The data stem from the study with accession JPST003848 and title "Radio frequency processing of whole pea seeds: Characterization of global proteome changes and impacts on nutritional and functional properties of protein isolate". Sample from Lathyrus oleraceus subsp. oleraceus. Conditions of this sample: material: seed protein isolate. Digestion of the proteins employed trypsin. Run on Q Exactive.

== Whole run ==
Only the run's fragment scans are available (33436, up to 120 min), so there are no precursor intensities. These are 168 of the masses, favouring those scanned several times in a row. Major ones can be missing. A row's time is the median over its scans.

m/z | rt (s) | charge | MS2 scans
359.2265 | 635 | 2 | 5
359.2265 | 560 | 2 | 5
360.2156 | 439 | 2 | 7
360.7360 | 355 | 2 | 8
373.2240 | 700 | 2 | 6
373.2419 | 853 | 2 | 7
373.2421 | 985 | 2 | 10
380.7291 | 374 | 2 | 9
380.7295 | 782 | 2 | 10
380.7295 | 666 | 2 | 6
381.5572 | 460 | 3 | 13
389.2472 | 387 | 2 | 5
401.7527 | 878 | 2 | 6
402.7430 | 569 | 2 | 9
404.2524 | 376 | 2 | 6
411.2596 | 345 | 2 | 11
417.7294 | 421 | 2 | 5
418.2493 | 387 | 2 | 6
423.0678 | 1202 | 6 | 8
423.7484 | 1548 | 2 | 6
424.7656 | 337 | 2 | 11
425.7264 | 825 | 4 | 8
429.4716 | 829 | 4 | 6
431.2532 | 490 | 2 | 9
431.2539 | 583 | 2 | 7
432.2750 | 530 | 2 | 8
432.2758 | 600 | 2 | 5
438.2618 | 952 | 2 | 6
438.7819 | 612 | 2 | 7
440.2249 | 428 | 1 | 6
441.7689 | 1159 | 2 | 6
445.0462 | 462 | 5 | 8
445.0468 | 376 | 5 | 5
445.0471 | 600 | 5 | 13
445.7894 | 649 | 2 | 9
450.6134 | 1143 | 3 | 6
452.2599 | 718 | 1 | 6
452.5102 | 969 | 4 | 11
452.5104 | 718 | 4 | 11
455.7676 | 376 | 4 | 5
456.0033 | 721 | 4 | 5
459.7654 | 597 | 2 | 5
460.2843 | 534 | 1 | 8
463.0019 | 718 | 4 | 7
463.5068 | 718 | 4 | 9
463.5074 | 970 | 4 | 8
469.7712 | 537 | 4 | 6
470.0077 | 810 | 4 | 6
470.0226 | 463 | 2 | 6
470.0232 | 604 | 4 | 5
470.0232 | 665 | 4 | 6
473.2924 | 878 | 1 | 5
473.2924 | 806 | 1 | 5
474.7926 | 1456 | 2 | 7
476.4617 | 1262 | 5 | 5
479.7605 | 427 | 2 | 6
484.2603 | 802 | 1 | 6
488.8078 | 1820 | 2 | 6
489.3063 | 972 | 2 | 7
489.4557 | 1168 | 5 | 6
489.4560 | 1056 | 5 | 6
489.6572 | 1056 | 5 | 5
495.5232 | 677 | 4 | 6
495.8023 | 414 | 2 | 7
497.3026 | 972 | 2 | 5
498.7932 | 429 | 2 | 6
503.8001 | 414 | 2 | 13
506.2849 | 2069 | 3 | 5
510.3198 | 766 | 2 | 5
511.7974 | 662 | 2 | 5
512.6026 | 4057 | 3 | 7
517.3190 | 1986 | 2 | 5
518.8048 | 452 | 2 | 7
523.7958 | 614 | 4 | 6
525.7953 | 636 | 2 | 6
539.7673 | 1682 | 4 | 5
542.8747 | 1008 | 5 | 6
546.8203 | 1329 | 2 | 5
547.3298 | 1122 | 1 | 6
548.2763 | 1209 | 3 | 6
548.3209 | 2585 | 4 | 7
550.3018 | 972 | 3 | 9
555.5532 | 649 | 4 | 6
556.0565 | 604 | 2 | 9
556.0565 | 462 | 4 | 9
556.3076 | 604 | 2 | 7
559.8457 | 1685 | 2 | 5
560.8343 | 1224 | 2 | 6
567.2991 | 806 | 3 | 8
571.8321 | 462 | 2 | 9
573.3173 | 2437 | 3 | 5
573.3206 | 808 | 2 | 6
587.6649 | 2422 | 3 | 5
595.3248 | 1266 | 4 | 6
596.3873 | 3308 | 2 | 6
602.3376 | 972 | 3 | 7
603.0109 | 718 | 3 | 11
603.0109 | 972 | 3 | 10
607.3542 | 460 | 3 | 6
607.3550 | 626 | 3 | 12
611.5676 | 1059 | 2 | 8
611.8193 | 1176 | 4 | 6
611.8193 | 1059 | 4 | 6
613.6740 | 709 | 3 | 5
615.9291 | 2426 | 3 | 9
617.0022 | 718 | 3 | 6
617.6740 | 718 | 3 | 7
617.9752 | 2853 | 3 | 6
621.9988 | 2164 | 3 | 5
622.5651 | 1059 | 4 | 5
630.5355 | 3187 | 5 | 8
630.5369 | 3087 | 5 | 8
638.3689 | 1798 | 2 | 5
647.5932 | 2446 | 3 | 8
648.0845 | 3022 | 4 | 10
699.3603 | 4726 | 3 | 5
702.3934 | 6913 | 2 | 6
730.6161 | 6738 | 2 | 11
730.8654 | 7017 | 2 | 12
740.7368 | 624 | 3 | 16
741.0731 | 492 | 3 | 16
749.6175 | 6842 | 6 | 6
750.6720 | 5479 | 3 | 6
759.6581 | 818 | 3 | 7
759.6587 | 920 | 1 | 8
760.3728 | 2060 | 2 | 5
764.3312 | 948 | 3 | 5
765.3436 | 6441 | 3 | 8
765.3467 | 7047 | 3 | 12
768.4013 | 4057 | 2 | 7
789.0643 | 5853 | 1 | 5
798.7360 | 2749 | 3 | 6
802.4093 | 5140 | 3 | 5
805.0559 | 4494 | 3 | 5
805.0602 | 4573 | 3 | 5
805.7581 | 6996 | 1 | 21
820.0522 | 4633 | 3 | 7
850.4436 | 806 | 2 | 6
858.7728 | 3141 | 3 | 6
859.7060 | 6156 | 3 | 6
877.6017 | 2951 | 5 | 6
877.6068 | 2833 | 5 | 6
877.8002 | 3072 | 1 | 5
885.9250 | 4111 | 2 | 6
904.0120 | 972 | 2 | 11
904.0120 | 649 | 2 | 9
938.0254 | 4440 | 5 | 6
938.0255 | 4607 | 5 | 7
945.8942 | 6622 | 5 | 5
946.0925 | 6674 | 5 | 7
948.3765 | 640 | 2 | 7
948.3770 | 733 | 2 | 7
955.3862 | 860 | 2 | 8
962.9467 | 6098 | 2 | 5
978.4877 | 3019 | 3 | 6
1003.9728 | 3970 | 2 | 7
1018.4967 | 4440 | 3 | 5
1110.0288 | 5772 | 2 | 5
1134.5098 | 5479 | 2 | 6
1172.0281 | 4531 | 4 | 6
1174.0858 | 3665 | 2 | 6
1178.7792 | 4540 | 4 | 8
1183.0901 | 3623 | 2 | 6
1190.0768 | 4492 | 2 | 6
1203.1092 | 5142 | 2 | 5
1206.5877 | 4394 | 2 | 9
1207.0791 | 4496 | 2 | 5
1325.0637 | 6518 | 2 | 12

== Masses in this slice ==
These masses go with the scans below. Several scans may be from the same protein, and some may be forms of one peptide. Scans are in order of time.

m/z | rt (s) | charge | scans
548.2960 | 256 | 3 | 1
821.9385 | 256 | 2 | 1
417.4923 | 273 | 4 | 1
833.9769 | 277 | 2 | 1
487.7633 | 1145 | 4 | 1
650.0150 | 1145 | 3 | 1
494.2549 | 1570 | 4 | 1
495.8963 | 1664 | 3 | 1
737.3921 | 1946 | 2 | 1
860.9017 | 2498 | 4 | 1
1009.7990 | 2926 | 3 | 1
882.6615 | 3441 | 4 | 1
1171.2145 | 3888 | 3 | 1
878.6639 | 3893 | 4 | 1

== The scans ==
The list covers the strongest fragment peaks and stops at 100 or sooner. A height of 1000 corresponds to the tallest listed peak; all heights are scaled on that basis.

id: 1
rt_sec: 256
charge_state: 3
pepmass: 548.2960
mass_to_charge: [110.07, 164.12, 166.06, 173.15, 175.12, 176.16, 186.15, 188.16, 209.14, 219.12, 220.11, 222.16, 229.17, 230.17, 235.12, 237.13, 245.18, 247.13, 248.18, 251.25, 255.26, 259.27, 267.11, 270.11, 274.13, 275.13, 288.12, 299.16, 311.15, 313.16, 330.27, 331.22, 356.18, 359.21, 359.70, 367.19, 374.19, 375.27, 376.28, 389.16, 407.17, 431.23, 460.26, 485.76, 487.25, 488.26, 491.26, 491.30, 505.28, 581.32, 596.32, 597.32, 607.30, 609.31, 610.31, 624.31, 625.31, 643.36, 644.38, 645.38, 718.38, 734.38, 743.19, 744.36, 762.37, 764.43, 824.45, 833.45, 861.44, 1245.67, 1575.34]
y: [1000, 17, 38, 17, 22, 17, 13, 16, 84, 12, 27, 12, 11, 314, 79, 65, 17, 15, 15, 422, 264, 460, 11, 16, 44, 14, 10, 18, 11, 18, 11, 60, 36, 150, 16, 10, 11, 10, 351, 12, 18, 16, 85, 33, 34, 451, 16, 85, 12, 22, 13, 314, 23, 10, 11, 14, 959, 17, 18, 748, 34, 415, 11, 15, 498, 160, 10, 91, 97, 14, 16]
Call: [TMT6plex]-EEHHVHPGDK[TMT6plex]
Probability correct: 99%
Source protein: a variant or close relative of Dehydrin DHN2 (DHN2, P28640)
Labelled peaks: 376.28 = y1+, 491.30 = y2+, 645.38 = y4+, 359.21 = b1+, 488.26 = b2+, 625.31 = b3+, 313.16 = b3++, 762.37 = b4+, 861.44 = b5+, 431.23 = b5++, 764.43 = y5-H2O+, 607.30 = b3-H2O+, 744.36 = b4-H2O+, 331.22 = a1+, 460.26 = a2+, 597.32 = a3+, 734.38 = a4+, 833.45 = a5+, 209.14 = int(HV-CO), 235.12 = int(HP), 237.13 = int(HV), 247.13 = int(HH-CO), 267.11 = int(EH), 270.11 = int(PGD), 275.13 = int(HH), 374.19 = int(HHV), 407.17 = int(HPGD), 110.07 = immonium H, 230.17 = whole tag

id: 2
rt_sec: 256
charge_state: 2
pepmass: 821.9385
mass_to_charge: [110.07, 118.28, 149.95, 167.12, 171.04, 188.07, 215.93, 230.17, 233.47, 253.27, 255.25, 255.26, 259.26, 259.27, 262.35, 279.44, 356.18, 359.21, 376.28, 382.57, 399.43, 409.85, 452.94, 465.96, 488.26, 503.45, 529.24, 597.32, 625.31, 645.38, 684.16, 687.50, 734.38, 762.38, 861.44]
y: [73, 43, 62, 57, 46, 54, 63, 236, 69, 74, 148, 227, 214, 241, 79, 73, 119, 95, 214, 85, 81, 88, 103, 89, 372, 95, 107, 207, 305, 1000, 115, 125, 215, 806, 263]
Same neutral mass as scan 1, in a different charge state and at about the same time. Recurring here: scan 1's b1+, b2+, b3+, b4+, b5+, y1+ and y4+.
Call: [TMT6plex]-EEHHVHPGDK[TMT6plex]
Probability correct: 99%
Source protein: a variant or close relative of Dehydrin DHN2 (DHN2, P28640)
Labelled peaks: 376.28 = y1+, 645.38 = y4+, 359.21 = b1+, 488.26 = b2+, 625.31 = b3+, 762.38 = b4+, 861.44 = b5+, 597.32 = a3+, 734.38 = a4+, 110.07 = immonium H, 230.17 = whole tag

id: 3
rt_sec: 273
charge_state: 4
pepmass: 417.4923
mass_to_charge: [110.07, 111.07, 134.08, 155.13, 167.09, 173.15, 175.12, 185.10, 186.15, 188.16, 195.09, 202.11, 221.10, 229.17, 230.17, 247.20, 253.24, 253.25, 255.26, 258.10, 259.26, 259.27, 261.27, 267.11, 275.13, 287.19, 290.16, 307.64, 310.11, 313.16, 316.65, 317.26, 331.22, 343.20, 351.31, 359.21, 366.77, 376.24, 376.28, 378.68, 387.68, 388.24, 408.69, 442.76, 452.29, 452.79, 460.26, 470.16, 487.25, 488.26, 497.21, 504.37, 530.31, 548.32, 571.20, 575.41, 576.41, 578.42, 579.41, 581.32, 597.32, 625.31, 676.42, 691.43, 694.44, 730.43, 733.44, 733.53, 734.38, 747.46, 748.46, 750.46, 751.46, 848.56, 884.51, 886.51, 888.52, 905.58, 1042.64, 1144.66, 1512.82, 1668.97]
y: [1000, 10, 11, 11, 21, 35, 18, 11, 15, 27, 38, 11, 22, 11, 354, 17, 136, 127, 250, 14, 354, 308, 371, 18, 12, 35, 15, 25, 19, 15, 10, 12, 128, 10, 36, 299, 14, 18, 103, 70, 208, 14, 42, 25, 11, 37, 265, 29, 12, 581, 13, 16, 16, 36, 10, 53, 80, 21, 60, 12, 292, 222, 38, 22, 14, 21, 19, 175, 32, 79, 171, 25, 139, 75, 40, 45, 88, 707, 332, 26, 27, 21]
Call: [TMT6plex]-EEHHGDK[TMT6plex]K[TMT6plex]
Probability correct: 99%
Source protein: Dehydrin DHN2 (DHN2, P28640) (or a close relative)
Labelled peaks: 376.28 = y1+, 733.53 = y2+, 848.56 = y3+, 905.58 = y4+, 1042.64 = y5+, 359.21 = b1+, 488.26 = b2+, 625.31 = b3+, 313.16 = b3++, 331.22 = a1+, 460.26 = a2+, 597.32 = a3+, 167.09 = int(HG-CO), 195.09 = int(HG), 267.11 = int(EH), 275.13 = int(HH), 310.11 = int(HGD), 530.31 = int(GDK[TMT6plex]), 110.07 = immonium H, 230.17 = whole tag

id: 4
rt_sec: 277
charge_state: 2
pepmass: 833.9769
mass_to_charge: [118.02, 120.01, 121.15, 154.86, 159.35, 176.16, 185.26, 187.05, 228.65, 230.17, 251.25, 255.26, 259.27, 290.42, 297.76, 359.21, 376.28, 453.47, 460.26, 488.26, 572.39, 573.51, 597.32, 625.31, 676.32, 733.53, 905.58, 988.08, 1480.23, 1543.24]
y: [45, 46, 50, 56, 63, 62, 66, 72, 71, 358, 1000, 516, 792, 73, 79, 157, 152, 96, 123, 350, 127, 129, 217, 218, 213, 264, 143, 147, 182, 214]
Same neutral mass as scan 3, in a different charge state and at about the same time. Recurring here: scan 3's b1+, b2+, b3+, y1+, y2+ and y4+.
Call: [TMT6plex]-EEHHGDK[TMT6plex]K[TMT6plex]
Probability correct: 99%
Source protein: Dehydrin DHN2 (DHN2, P28640) (or a close relative)
Labelled peaks: 376.28 = y1+, 733.53 = y2+, 905.58 = y4+, 359.21 = b1+, 488.26 = b2+, 625.31 = b3+, 460.26 = a2+, 597.32 = a3+, 230.17 = whole tag

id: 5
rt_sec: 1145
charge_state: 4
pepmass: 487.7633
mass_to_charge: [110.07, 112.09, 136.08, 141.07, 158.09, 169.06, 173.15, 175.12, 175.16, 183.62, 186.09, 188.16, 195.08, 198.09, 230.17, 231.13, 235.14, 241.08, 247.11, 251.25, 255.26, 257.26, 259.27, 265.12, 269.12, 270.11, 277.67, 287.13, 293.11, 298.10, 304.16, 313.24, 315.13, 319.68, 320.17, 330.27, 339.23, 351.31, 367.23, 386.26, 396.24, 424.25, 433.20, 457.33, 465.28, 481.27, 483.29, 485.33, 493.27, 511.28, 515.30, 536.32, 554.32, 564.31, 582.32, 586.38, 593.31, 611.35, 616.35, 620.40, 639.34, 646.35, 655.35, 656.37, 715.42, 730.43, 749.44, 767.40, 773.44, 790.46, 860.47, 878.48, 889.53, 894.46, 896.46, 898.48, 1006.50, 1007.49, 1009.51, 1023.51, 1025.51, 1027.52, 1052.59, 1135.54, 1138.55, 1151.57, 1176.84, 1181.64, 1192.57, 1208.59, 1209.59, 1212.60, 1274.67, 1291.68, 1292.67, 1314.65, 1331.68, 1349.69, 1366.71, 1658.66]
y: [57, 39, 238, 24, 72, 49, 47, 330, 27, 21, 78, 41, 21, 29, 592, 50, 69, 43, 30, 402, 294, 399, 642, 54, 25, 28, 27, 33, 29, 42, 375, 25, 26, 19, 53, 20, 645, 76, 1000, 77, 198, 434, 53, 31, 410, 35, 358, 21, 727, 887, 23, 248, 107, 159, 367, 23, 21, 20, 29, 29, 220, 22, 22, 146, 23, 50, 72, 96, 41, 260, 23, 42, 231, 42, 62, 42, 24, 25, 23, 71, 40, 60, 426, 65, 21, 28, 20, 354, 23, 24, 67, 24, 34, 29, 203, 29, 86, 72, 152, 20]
Call: [TMT6plex]-HGSAGQEYVK[TMT6plex]EER
Probability correct: 99%
Source protein: Dehydrin DHN2 (DHN2, P28640)
Labelled peaks: 175.12 = y1+, 304.16 = y2+, 433.20 = y3+, 790.46 = y4+, 889.53 = y5+, 1052.59 = y6+, 1181.64 = y7+, 655.35 = y8++, 1366.71 = y9+, 367.23 = b1+, 424.25 = b2+, 511.28 = b3+, 582.32 = b4+, 639.34 = b5+, 320.17 = b5++, 767.40 = b6+, 158.09 = y1-NH3+, 287.13 = y2-NH3+, 773.44 = y4-NH3+, 1291.68 = y8-H2O+, 1292.67 = y8-NH3+, 646.35 = y8-H2O++, 1349.69 = y9-NH3+, 493.27 = b3-H2O+, 564.31 = b4-H2O+, 339.23 = a1+, 483.29 = a3+, 554.32 = a4+, 611.35 = a5+, 186.09 = int(GQ), 265.12 = int(EY-CO), 293.11 = int(EY), 315.13 = int(GQE), 457.33 = int(VK[TMT6plex]), 586.38 = int(VK[TMT6plex]E), 616.35 = int(K[TMT6plex]EE), 620.40 = int(YVK[TMT6plex]), 715.42 = int(VK[TMT6plex]EE), 749.44 = int(EYVK[TMT6plex]), 110.07 = immonium H, 112.09 = immonium R-NH3, 136.08 = immonium Y, 230.17 = whole tag

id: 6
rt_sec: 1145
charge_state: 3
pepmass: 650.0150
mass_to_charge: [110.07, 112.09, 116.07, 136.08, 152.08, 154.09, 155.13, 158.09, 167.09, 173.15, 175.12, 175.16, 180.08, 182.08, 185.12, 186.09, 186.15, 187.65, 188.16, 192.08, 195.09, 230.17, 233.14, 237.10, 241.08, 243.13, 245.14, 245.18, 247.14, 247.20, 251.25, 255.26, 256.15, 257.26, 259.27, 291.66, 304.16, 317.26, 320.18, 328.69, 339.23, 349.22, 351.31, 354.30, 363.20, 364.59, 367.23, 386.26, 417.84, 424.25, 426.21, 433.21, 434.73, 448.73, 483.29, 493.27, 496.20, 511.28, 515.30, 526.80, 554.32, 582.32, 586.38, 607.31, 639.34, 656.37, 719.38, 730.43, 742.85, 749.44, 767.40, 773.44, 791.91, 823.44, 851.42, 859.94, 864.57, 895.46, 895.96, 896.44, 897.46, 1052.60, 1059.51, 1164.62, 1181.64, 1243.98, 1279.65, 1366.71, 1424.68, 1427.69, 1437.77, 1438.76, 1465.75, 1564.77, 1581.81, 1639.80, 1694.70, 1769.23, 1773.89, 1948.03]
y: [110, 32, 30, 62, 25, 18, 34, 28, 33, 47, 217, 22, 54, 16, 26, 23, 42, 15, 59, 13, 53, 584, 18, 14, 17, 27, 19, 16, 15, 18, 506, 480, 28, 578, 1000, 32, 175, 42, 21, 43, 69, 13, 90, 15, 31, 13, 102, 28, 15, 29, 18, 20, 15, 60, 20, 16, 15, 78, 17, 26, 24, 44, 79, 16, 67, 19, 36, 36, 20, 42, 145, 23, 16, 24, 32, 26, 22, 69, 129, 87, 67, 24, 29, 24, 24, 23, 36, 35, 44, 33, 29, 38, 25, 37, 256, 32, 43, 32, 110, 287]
The same neutral mass as scan 5, at another charge and at about the same time. Shared peaks include scan 5's b5++, b6+, y1+, y2+, y3+, y6+, y7+ and y9+.
Call: [TMT6plex]-HGSAGQEYVK[TMT6plex]EER
Probability correct: 99%
Source protein: Dehydrin DHN2 (DHN2, P28640)
Labelled peaks: 175.12 = y1+, 304.16 = y2+, 433.21 = y3+, 1052.60 = y6+, 526.80 = y6++, 1181.64 = y7+, 1366.71 = y9+, 1437.77 = y10+, 719.38 = y10++, 1581.81 = y12+, 367.23 = b1+, 424.25 = b2+, 511.28 = b3+, 256.15 = b3++, 582.32 = b4+, 291.66 = b4++, 639.34 = b5+, 320.18 = b5++, 767.40 = b6+, 896.44 = b7+, 448.73 = b7++, 1059.51 = b8+, 158.09 = y1-NH3+, 773.44 = y4-NH3+, 1164.62 = y7-NH3+, 1564.77 = y12-NH3+, 493.27 = b3-H2O+, 247.14 = b3-H2O++, 339.23 = a1+, 483.29 = a3+, 554.32 = a4+, 1948.03 = p+, 586.38 = int(VK[TMT6plex]E), 749.44 = int(EYVK[TMT6plex]), 110.07 = immonium H, 112.09 = immonium R-NH3, 136.08 = immonium Y, 230.17 = whole tag

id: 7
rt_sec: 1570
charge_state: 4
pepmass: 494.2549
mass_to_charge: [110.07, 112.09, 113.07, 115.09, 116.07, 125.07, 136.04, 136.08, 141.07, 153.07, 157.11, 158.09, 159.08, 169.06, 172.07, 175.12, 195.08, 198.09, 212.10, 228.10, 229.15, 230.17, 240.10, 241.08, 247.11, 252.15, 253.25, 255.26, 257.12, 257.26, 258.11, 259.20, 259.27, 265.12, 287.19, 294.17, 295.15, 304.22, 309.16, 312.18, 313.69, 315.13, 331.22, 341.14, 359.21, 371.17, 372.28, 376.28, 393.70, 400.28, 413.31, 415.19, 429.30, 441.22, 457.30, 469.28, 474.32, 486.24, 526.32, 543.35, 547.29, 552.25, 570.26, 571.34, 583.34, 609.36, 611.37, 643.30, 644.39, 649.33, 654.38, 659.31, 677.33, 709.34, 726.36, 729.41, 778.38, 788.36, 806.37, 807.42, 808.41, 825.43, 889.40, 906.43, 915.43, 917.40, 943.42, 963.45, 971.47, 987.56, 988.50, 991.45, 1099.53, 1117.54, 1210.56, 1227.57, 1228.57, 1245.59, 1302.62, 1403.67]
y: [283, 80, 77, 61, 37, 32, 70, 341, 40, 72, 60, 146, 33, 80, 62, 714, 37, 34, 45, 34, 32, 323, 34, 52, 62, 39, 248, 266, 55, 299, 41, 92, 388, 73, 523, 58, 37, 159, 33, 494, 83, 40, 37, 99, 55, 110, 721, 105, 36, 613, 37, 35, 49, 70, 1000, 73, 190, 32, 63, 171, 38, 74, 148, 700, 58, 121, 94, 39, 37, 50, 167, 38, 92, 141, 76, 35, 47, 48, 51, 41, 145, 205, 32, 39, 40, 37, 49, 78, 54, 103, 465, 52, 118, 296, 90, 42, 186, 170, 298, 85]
Call: [TMT6plex]-GIGNTGQEYVREEHR
Probability correct: 99%
Source protein: Dehydrin DHN2 (DHN2, P28640) (or a close relative)
Labelled peaks: 175.12 = y1+, 312.18 = y2+, 441.22 = y3+, 570.26 = y4+, 726.36 = y5+, 825.43 = y6+, 988.50 = y7+, 1117.54 = y8+, 1245.59 = y9+, 1302.62 = y10+, 1403.67 = y11+, 287.19 = b1+, 400.28 = b2+, 457.30 = b3+, 571.34 = b4+, 729.41 = b6+, 157.11 = y1-H2O+, 158.09 = y1-NH3+, 294.17 = y2-H2O+, 295.15 = y2-NH3+, 552.25 = y4-H2O+, 709.34 = y5-NH3+, 807.42 = y6-H2O+, 808.41 = y6-NH3+, 971.47 = y7-NH3+, 486.24 = y7-NH3++, 1099.53 = y8-H2O+, 1228.57 = y9-NH3+, 643.30 = y10-NH3++, 654.38 = b5-H2O+, 259.20 = a1+, 372.28 = a2+, 429.30 = a3+, 543.35 = a4+, 141.07 = int(TG-H2O), 159.08 = int(TG), 172.07 = int(GN), 240.10 = int(QE-H2O), 258.11 = int(QE), 315.13 = int(GQE), 415.19 = int(REE), 110.07 = immonium H, 112.09 = immonium R-NH3, 136.08 = immonium Y, 230.17 = whole tag

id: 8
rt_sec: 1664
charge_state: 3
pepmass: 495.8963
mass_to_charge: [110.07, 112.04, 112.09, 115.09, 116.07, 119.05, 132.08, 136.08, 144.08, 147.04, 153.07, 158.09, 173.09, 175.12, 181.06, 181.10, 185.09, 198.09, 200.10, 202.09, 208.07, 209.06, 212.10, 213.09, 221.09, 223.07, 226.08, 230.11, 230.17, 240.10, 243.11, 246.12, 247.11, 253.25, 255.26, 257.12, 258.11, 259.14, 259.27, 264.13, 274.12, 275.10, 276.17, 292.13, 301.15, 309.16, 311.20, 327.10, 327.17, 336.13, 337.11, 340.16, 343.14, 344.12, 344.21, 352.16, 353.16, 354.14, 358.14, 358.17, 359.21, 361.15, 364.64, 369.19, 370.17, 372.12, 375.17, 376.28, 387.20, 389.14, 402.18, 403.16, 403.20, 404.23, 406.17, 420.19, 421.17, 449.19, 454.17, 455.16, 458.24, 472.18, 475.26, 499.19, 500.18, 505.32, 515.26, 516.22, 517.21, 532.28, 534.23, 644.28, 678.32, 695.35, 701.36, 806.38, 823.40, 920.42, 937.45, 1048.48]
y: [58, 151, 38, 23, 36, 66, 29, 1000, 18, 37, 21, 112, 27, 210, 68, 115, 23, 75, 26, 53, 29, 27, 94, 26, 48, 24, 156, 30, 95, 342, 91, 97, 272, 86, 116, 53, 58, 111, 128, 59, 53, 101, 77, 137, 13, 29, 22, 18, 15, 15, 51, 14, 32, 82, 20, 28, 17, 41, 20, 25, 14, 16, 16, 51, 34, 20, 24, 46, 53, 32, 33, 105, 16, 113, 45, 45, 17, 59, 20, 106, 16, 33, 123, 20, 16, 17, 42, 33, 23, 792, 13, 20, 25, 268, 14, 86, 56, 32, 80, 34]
Call: [Acetyl]-SQYQNQYGAQTR
Probability correct: 99%
Source protein: Dehydrin DHN2 (DHN2, P28640)
Labelled peaks: 175.12 = y1+, 276.17 = y2+, 404.23 = y3+, 475.26 = y4+, 532.28 = y5+, 695.35 = y6+, 823.40 = y7+, 937.45 = y8+, 258.11 = b2+, 421.17 = b3+, 158.09 = y1-NH3+, 259.14 = y2-NH3+, 387.20 = y3-NH3+, 458.24 = y4-NH3+, 515.26 = y5-NH3+, 678.32 = y6-NH3+, 806.38 = y7-NH3+, 403.20 = y7-H2O++, 920.42 = y8-NH3+, 1048.48 = y9-NH3+, 240.10 = b2-H2O+, 403.16 = b3-H2O+, 230.11 = a2+, 200.10 = int(AQ), 221.09 = int(YG), 243.11 = int(QN), 257.12 = int(GAQ), 264.13 = int(QY-CO), 292.13 = int(QY), 301.15 = int(AQT), 358.17 = int(GAQT), 406.17 = int(YQN), 420.19 = int(QYQ), 534.23 = int(QYQN), 112.09 = immonium R-NH3, 136.08 = immonium Y

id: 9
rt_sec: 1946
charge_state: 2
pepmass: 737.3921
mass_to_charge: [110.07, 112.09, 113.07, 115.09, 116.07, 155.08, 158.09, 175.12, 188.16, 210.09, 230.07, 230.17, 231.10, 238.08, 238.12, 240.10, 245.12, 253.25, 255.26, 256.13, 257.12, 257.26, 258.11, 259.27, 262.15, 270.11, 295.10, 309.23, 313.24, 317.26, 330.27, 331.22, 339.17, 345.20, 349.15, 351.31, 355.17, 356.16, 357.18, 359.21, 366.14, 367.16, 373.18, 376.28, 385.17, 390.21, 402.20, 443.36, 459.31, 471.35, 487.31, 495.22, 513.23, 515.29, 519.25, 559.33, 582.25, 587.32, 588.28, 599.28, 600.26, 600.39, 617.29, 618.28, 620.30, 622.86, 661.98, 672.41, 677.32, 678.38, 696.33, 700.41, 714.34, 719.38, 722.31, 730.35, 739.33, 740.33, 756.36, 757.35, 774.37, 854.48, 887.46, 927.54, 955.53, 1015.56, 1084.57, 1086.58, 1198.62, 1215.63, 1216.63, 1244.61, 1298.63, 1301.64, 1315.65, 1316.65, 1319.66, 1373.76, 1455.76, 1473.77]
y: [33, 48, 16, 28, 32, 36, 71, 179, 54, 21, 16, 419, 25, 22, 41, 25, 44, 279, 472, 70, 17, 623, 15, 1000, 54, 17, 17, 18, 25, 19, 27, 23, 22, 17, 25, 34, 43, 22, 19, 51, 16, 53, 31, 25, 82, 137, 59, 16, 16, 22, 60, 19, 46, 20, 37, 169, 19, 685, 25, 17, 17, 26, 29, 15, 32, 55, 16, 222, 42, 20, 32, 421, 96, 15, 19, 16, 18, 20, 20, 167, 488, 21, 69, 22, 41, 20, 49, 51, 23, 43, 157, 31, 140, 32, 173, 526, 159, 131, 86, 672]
Call: [TMT6plex]-EK[Succinyl]IPGTEQSR
Probability correct: 90%
Source protein: Dehydrin DHN2 (DHN2, P28640) (or a close relative)
Labelled peaks: 175.12 = y1+, 262.15 = y2+, 390.21 = y3+, 519.25 = y4+, 620.30 = y5+, 677.32 = y6+, 339.17 = y6++, 774.37 = y7+, 887.46 = y8+, 359.21 = b1+, 587.32 = b2+, 700.41 = b3+, 854.48 = b5+, 955.53 = b6+, 1084.57 = b7+, 158.09 = y1-NH3+, 245.12 = y2-NH3+, 373.18 = y3-NH3+, 756.36 = y7-H2O+, 757.35 = y7-NH3+, 331.22 = a1+, 559.33 = a2+, 672.41 = a3+, 927.54 = a6+, 1473.77 = p+, 238.12 = int(PGT-H2O), 256.13 = int(PGT), 385.17 = int(PGTE), 513.23 = int(PGTEQ), 600.26 = int(PGTEQS), 112.09 = immonium R-NH3, 230.17 = whole tag

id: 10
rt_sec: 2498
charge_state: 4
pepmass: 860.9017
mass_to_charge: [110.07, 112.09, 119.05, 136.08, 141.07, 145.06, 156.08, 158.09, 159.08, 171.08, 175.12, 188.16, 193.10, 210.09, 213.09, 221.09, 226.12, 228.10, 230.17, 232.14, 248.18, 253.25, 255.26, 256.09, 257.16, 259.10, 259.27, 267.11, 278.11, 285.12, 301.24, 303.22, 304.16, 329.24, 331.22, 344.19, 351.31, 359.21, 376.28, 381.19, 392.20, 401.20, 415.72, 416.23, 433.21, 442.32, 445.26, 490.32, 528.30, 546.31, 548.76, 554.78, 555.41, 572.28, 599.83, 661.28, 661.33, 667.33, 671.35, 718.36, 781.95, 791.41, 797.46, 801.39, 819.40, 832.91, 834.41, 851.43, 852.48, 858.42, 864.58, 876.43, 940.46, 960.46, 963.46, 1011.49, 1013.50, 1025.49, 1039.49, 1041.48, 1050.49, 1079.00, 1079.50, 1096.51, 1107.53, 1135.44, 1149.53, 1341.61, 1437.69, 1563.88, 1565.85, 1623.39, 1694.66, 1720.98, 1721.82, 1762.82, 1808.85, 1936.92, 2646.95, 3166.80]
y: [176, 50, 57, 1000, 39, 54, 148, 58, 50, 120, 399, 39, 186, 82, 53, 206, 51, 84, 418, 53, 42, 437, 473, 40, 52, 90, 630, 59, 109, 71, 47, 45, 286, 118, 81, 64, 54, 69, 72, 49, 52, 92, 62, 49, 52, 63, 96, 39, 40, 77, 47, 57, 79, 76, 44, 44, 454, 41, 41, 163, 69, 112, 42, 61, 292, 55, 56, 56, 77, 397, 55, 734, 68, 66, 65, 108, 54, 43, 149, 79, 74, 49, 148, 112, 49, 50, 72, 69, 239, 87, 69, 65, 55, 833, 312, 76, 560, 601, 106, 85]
Call: [TMT6plex]-TNTDGTGYGSTGYGASGGGIGNTGQEYVREER
Probability correct: 99%
Source protein: a variant or close relative of Dehydrin DHN2 (DHN2, P28640)
Labelled peaks: 175.12 = y1+, 304.16 = y2+, 433.21 = y3+, 851.43 = y6+, 554.78 = y8++, 1437.69 = y12+, 832.91 = y15++, 1721.82 = y16+, 1808.85 = y17+, 940.46 = y18++, 1936.92 = y19+, 1050.49 = y20++, 1079.00 = y21++, 331.22 = b1+, 445.26 = b2+, 546.31 = b3+, 661.33 = b4+, 718.36 = b5+, 819.40 = b6+, 876.43 = b7+, 1039.49 = b8+, 1096.51 = b9+, 1341.61 = b12+, 158.09 = y1-NH3+, 572.28 = y4-NH3+, 671.35 = y5-NH3+, 834.41 = y6-NH3+, 963.46 = y7-NH3+, 960.46 = y19-NH3++, 1041.48 = y20-H2O++, 528.30 = b3-H2O+, 801.39 = b6-H2O+, 858.42 = b7-H2O+, 303.22 = a1+, 791.41 = a6+, 1011.49 = a8+, 141.07 = int(GT-H2O), 145.06 = int(GS), 159.08 = int(GT), 193.10 = int(GY-CO), 221.09 = int(GY), 278.11 = int(GYG), 112.09 = immonium R-NH3, 136.08 = immonium Y, 230.17 = whole tag

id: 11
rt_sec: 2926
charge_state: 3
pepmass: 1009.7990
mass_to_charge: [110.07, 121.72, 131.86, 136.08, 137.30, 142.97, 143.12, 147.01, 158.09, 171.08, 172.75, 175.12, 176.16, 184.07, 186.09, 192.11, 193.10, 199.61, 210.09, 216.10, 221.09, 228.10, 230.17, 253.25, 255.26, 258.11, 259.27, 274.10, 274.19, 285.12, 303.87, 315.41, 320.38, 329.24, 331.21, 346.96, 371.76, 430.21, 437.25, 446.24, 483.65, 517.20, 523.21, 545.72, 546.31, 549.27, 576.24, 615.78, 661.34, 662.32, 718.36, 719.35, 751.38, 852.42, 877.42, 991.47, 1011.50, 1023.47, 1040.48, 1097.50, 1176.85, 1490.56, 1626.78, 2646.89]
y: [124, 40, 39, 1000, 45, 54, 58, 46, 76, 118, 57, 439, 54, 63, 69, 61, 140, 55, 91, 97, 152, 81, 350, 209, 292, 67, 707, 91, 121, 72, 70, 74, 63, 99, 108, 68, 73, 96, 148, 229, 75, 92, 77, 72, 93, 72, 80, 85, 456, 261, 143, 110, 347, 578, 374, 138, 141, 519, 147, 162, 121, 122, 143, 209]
Call: [TMT6plex]-TN[Deamidated]TDGTGYGSTGYGASGGGIGNTGQEYVR
Probability correct: 55%
Source protein: a variant or close relative of Dehydrin DHN2 (DHN2, P28640), if the peptide is right
Labelled peaks: 175.12 = y1+, 274.19 = y2+, 437.25 = y3+, 751.38 = y6+, 852.42 = y7+, 1023.47 = y9+, 446.24 = b2+, 662.32 = b4+, 719.35 = b5+, 877.42 = b7+, 1040.48 = b8+, 1097.50 = b9+, 158.09 = y1-NH3+, 549.27 = y4-NH3+, 186.09 = int(GQ), 193.10 = int(GY-CO), 216.10 = int(NT), 221.09 = int(GY), 258.11 = int(QE), 274.10 = int(TDG), 136.08 = immonium Y, 230.17 = whole tag

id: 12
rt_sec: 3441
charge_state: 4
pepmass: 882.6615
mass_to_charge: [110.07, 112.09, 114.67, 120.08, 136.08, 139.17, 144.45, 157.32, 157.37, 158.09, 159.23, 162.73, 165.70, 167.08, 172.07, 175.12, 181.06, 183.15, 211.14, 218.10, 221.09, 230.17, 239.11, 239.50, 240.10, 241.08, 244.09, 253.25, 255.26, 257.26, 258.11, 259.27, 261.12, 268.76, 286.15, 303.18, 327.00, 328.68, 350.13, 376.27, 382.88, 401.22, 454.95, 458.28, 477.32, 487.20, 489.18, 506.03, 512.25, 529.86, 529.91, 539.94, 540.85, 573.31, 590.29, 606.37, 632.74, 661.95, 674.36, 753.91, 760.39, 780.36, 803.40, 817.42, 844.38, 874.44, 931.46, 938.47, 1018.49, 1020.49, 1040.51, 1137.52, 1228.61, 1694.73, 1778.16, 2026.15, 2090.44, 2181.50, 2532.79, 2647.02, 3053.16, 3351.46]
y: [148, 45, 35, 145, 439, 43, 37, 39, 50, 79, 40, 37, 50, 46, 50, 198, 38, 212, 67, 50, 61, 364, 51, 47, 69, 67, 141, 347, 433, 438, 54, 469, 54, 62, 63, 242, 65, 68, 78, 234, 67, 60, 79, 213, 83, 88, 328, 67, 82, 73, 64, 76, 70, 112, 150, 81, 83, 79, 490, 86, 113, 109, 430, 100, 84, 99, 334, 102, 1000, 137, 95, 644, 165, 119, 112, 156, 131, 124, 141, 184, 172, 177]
Call: [TMT6plex]-K[Succinyl]TDEYGNPM[Oxidation]NQVDQYGNPISGGGGLTGEAGR
Probability correct: 30%
Alternative assignments: [TMT6plex]-K[Succinyl]TDEYGNP[Oxidation]MNQVDQYGNPISGGGGLTGEAGR (prob. 5%)
Source protein: Dehydrin DHN2 (DHN2, P28640), if the peptide is right
Labelled peaks (best match): 175.12 = y1+, 303.18 = y3+, 590.29 = y6+, 760.39 = y8+, 817.42 = y9+, 874.44 = y10+, 931.46 = y11+, 1018.49 = y12+, 458.28 = b1+, 674.36 = b3+, 803.40 = b4+, 512.25 = b6++, 1137.52 = b7+, 158.09 = y1-NH3+, 286.15 = y3-NH3+, 328.68 = b3-H2O++, 172.07 = int(GGG), 240.10 = int(GEA-H2O), 258.11 = int(GEA), 487.20 = int(PM[Oxidation]NQ), 112.09 = immonium R-NH3, 136.08 = immonium Y, 230.17 = whole tag

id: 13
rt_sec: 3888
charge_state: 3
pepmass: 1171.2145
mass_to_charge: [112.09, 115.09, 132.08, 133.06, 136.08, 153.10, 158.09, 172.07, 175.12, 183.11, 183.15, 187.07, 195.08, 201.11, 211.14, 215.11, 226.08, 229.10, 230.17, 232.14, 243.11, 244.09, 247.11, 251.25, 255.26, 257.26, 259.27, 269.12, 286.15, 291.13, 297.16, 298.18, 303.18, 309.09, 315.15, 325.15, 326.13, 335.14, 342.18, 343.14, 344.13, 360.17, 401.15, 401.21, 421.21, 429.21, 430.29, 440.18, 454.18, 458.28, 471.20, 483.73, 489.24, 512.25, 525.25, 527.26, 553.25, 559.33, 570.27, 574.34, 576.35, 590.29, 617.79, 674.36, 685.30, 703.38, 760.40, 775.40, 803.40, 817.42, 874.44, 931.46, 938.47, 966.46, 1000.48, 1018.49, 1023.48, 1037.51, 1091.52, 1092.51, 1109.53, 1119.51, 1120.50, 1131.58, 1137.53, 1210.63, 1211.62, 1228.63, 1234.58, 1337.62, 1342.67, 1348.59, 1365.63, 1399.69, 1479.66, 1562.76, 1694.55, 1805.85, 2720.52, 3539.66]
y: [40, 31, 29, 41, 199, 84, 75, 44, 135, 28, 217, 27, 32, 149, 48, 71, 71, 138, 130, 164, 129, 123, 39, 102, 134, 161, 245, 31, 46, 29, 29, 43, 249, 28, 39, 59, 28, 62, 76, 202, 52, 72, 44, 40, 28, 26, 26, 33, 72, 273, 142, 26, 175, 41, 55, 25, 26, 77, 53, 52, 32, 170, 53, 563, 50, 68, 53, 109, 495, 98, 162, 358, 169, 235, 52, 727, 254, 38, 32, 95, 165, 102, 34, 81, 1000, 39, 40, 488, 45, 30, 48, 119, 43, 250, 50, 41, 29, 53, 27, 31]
Call: [TMT6plex]-K[Succinyl]TDEYGNPMNQVDQYGNPISGGGGLTGEAGR
Probability correct: 90%
Source protein: Dehydrin DHN2 (DHN2, P28640)
Labelled peaks: 175.12 = y1+, 232.14 = y2+, 303.18 = y3+, 489.24 = y5+, 590.29 = y6+, 703.38 = y7+, 760.40 = y8+, 817.42 = y9+, 874.44 = y10+, 931.46 = y11+, 1018.49 = y12+, 1131.58 = y13+, 1228.63 = y14+, 1342.67 = y15+, 1399.69 = y16+, 1562.76 = y17+, 1805.85 = y19+, 458.28 = b1+, 559.33 = b2+, 674.36 = b3+, 803.40 = b4+, 966.46 = b5+, 483.73 = b5++, 1023.48 = b6+, 512.25 = b6++, 1137.53 = b7+, 1234.58 = b8+, 617.79 = b8++, 1365.63 = b9+, 1479.66 = b10+, 158.09 = y1-NH3+, 215.11 = y2-NH3+, 286.15 = y3-NH3+, 429.21 = y10-NH3++, 1000.48 = y12-H2O+, 1210.63 = y14-H2O+, 1119.51 = b7-H2O+, 1120.50 = b7-NH3+, 1348.59 = b9-NH3+, 430.29 = a1+, 775.40 = a4+, 938.47 = a5+, 1109.53 = a7+, 1337.62 = a9+, 172.07 = int(GN), 183.15 = int(PI-CO), 187.07 = int(GE), 201.11 = int(PM-CO), 211.14 = int(PI), 229.10 = int(PM), 243.11 = int(NQ), 244.09 = int(DQ), 269.12 = int(GNP), 298.18 = int(PIS), 335.14 = int(YGN), 342.18 = int(NQV), 343.14 = int(NPM), 471.20 = int(PMNQ), 570.27 = int(PMNQV), 685.30 = int(PMNQVD), 112.09 = immonium R-NH3, 136.08 = immonium Y, 230.17 = whole tag

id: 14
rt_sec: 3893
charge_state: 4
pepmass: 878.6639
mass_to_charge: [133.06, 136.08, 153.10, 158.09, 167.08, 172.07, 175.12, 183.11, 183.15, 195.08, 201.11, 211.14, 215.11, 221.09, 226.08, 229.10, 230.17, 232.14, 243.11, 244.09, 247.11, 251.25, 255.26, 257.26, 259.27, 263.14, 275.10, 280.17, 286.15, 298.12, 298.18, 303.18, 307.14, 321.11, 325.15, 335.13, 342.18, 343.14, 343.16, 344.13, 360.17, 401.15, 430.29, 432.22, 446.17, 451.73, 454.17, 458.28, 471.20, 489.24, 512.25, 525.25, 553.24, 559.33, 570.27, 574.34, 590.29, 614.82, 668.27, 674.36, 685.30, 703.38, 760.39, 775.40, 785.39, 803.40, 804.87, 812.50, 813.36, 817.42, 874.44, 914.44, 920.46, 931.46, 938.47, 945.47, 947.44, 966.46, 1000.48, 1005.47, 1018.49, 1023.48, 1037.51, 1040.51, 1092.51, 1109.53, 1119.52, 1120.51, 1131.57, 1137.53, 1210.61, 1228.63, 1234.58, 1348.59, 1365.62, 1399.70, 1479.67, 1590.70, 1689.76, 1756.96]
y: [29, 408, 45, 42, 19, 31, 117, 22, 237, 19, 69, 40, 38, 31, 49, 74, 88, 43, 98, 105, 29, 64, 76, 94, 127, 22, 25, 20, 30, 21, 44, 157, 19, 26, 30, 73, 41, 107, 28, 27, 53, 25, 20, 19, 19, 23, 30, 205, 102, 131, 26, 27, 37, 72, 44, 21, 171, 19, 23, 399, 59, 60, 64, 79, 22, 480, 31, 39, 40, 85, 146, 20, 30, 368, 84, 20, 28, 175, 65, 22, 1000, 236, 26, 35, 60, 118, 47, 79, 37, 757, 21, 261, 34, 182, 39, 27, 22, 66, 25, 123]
The same neutral mass as scan 13, in a different charge state and at about the same time. Shared peaks include scan 13's y8+, y9+, y10+, y11+, y12+, y13+, y14+ and y16+.
Call: [TMT6plex]-K[Succinyl]TDEYGNPMNQVDQYGNPISGGGGLTGEAGR
Probability correct: 90%
Source protein: Dehydrin DHN2 (DHN2, P28640)
Labelled peaks: 175.12 = y1+, 232.14 = y2+, 303.18 = y3+, 432.22 = y4+, 489.24 = y5+, 590.29 = y6+, 703.38 = y7+, 760.39 = y8+, 817.42 = y9+, 874.44 = y10+, 931.46 = y11+, 1018.49 = y12+, 1131.57 = y13+, 1228.63 = y14+, 614.82 = y14++, 1399.70 = y16+, 458.28 = b1+, 559.33 = b2+, 280.17 = b2++, 674.36 = b3+, 803.40 = b4+, 966.46 = b5+, 1023.48 = b6+, 512.25 = b6++, 1137.53 = b7+, 1234.58 = b8+, 1365.62 = b9+, 1479.67 = b10+, 158.09 = y1-NH3+, 215.11 = y2-NH3+, 286.15 = y3-NH3+, 1000.48 = y12-H2O+, 1210.61 = y14-H2O+, 785.39 = b4-H2O+, 1005.47 = b6-H2O+, 1119.52 = b7-H2O+, 1120.51 = b7-NH3+, 1348.59 = b9-NH3+, 1590.70 = b11-NH3+, 1689.76 = b12-NH3+, 430.29 = a1+, 775.40 = a4+, 938.47 = a5+, 1109.53 = a7+, 172.07 = int(GN), 183.15 = int(PI-CO), 201.11 = int(PM-CO), 211.14 = int(PI), 221.09 = int(YG), 229.10 = int(PM), 243.11 = int(NQ), 244.09 = int(DQ), 298.18 = int(PIS), 335.13 = int(YGN), 342.18 = int(NQV), 343.14 = int(NPM), 343.16 = int(QVD), 471.20 = int(PMNQ), 570.27 = int(PMNQV), 685.30 = int(PMNQVD), 136.08 = immonium Y, 230.17 = whole tag

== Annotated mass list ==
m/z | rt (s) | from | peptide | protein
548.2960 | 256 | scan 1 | [TMT6plex]-EEHHVHPGDK[TMT6plex] | a variant or close relative of DHN2
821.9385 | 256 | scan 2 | [TMT6plex]-EEHHVHPGDK[TMT6plex] | a variant or close relative of DHN2
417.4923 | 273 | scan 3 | [TMT6plex]-EEHHGDK[TMT6plex]K[TMT6plex] | DHN2 (or a close relative)
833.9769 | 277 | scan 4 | [TMT6plex]-EEHHGDK[TMT6plex]K[TMT6plex] | DHN2 (or a close relative)
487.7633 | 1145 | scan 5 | [TMT6plex]-HGSAGQEYVK[TMT6plex]EER | DHN2
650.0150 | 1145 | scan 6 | [TMT6plex]-HGSAGQEYVK[TMT6plex]EER | DHN2
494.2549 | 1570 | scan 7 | [TMT6plex]-GIGNTGQEYVREEHR | DHN2 (or a close relative)
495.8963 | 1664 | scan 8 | [Acetyl]-SQYQNQYGAQTR | DHN2
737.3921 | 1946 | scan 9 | [TMT6plex]-EK[Succinyl]IPGTEQSR | DHN2 (or a close relative)
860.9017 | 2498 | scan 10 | [TMT6plex]-TNTDGTGYGSTGYGASGGGIGNTGQEYVREER | a variant or close relative of DHN2
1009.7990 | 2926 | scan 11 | [TMT6plex]-TN[Deamidated]TDGTGYGSTGYGASGGGIGNTGQEYVR (uncertain) | a variant or close relative of DHN2, if the peptide is right
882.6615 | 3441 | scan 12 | [TMT6plex]-K[Succinyl]TDEYGNPM[Oxidation]NQVDQYGNPISGGGGLTGEAGR (only a guess) | DHN2, if the peptide is right
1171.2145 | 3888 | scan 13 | [TMT6plex]-K[Succinyl]TDEYGNPMNQVDQYGNPISGGGGLTGEAGR | DHN2
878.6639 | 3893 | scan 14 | [TMT6plex]-K[Succinyl]TDEYGNPMNQVDQYGNPISGGGGLTGEAGR | DHN2

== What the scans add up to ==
- Scans 1, 2, 3, 4, 5, 6, 7, 8, 9, 10, 13 and 14: 8 peptides of Dehydrin DHN2 (DHN2, P28640) or of its close relatives. Scans 11 and 12 may belong here too.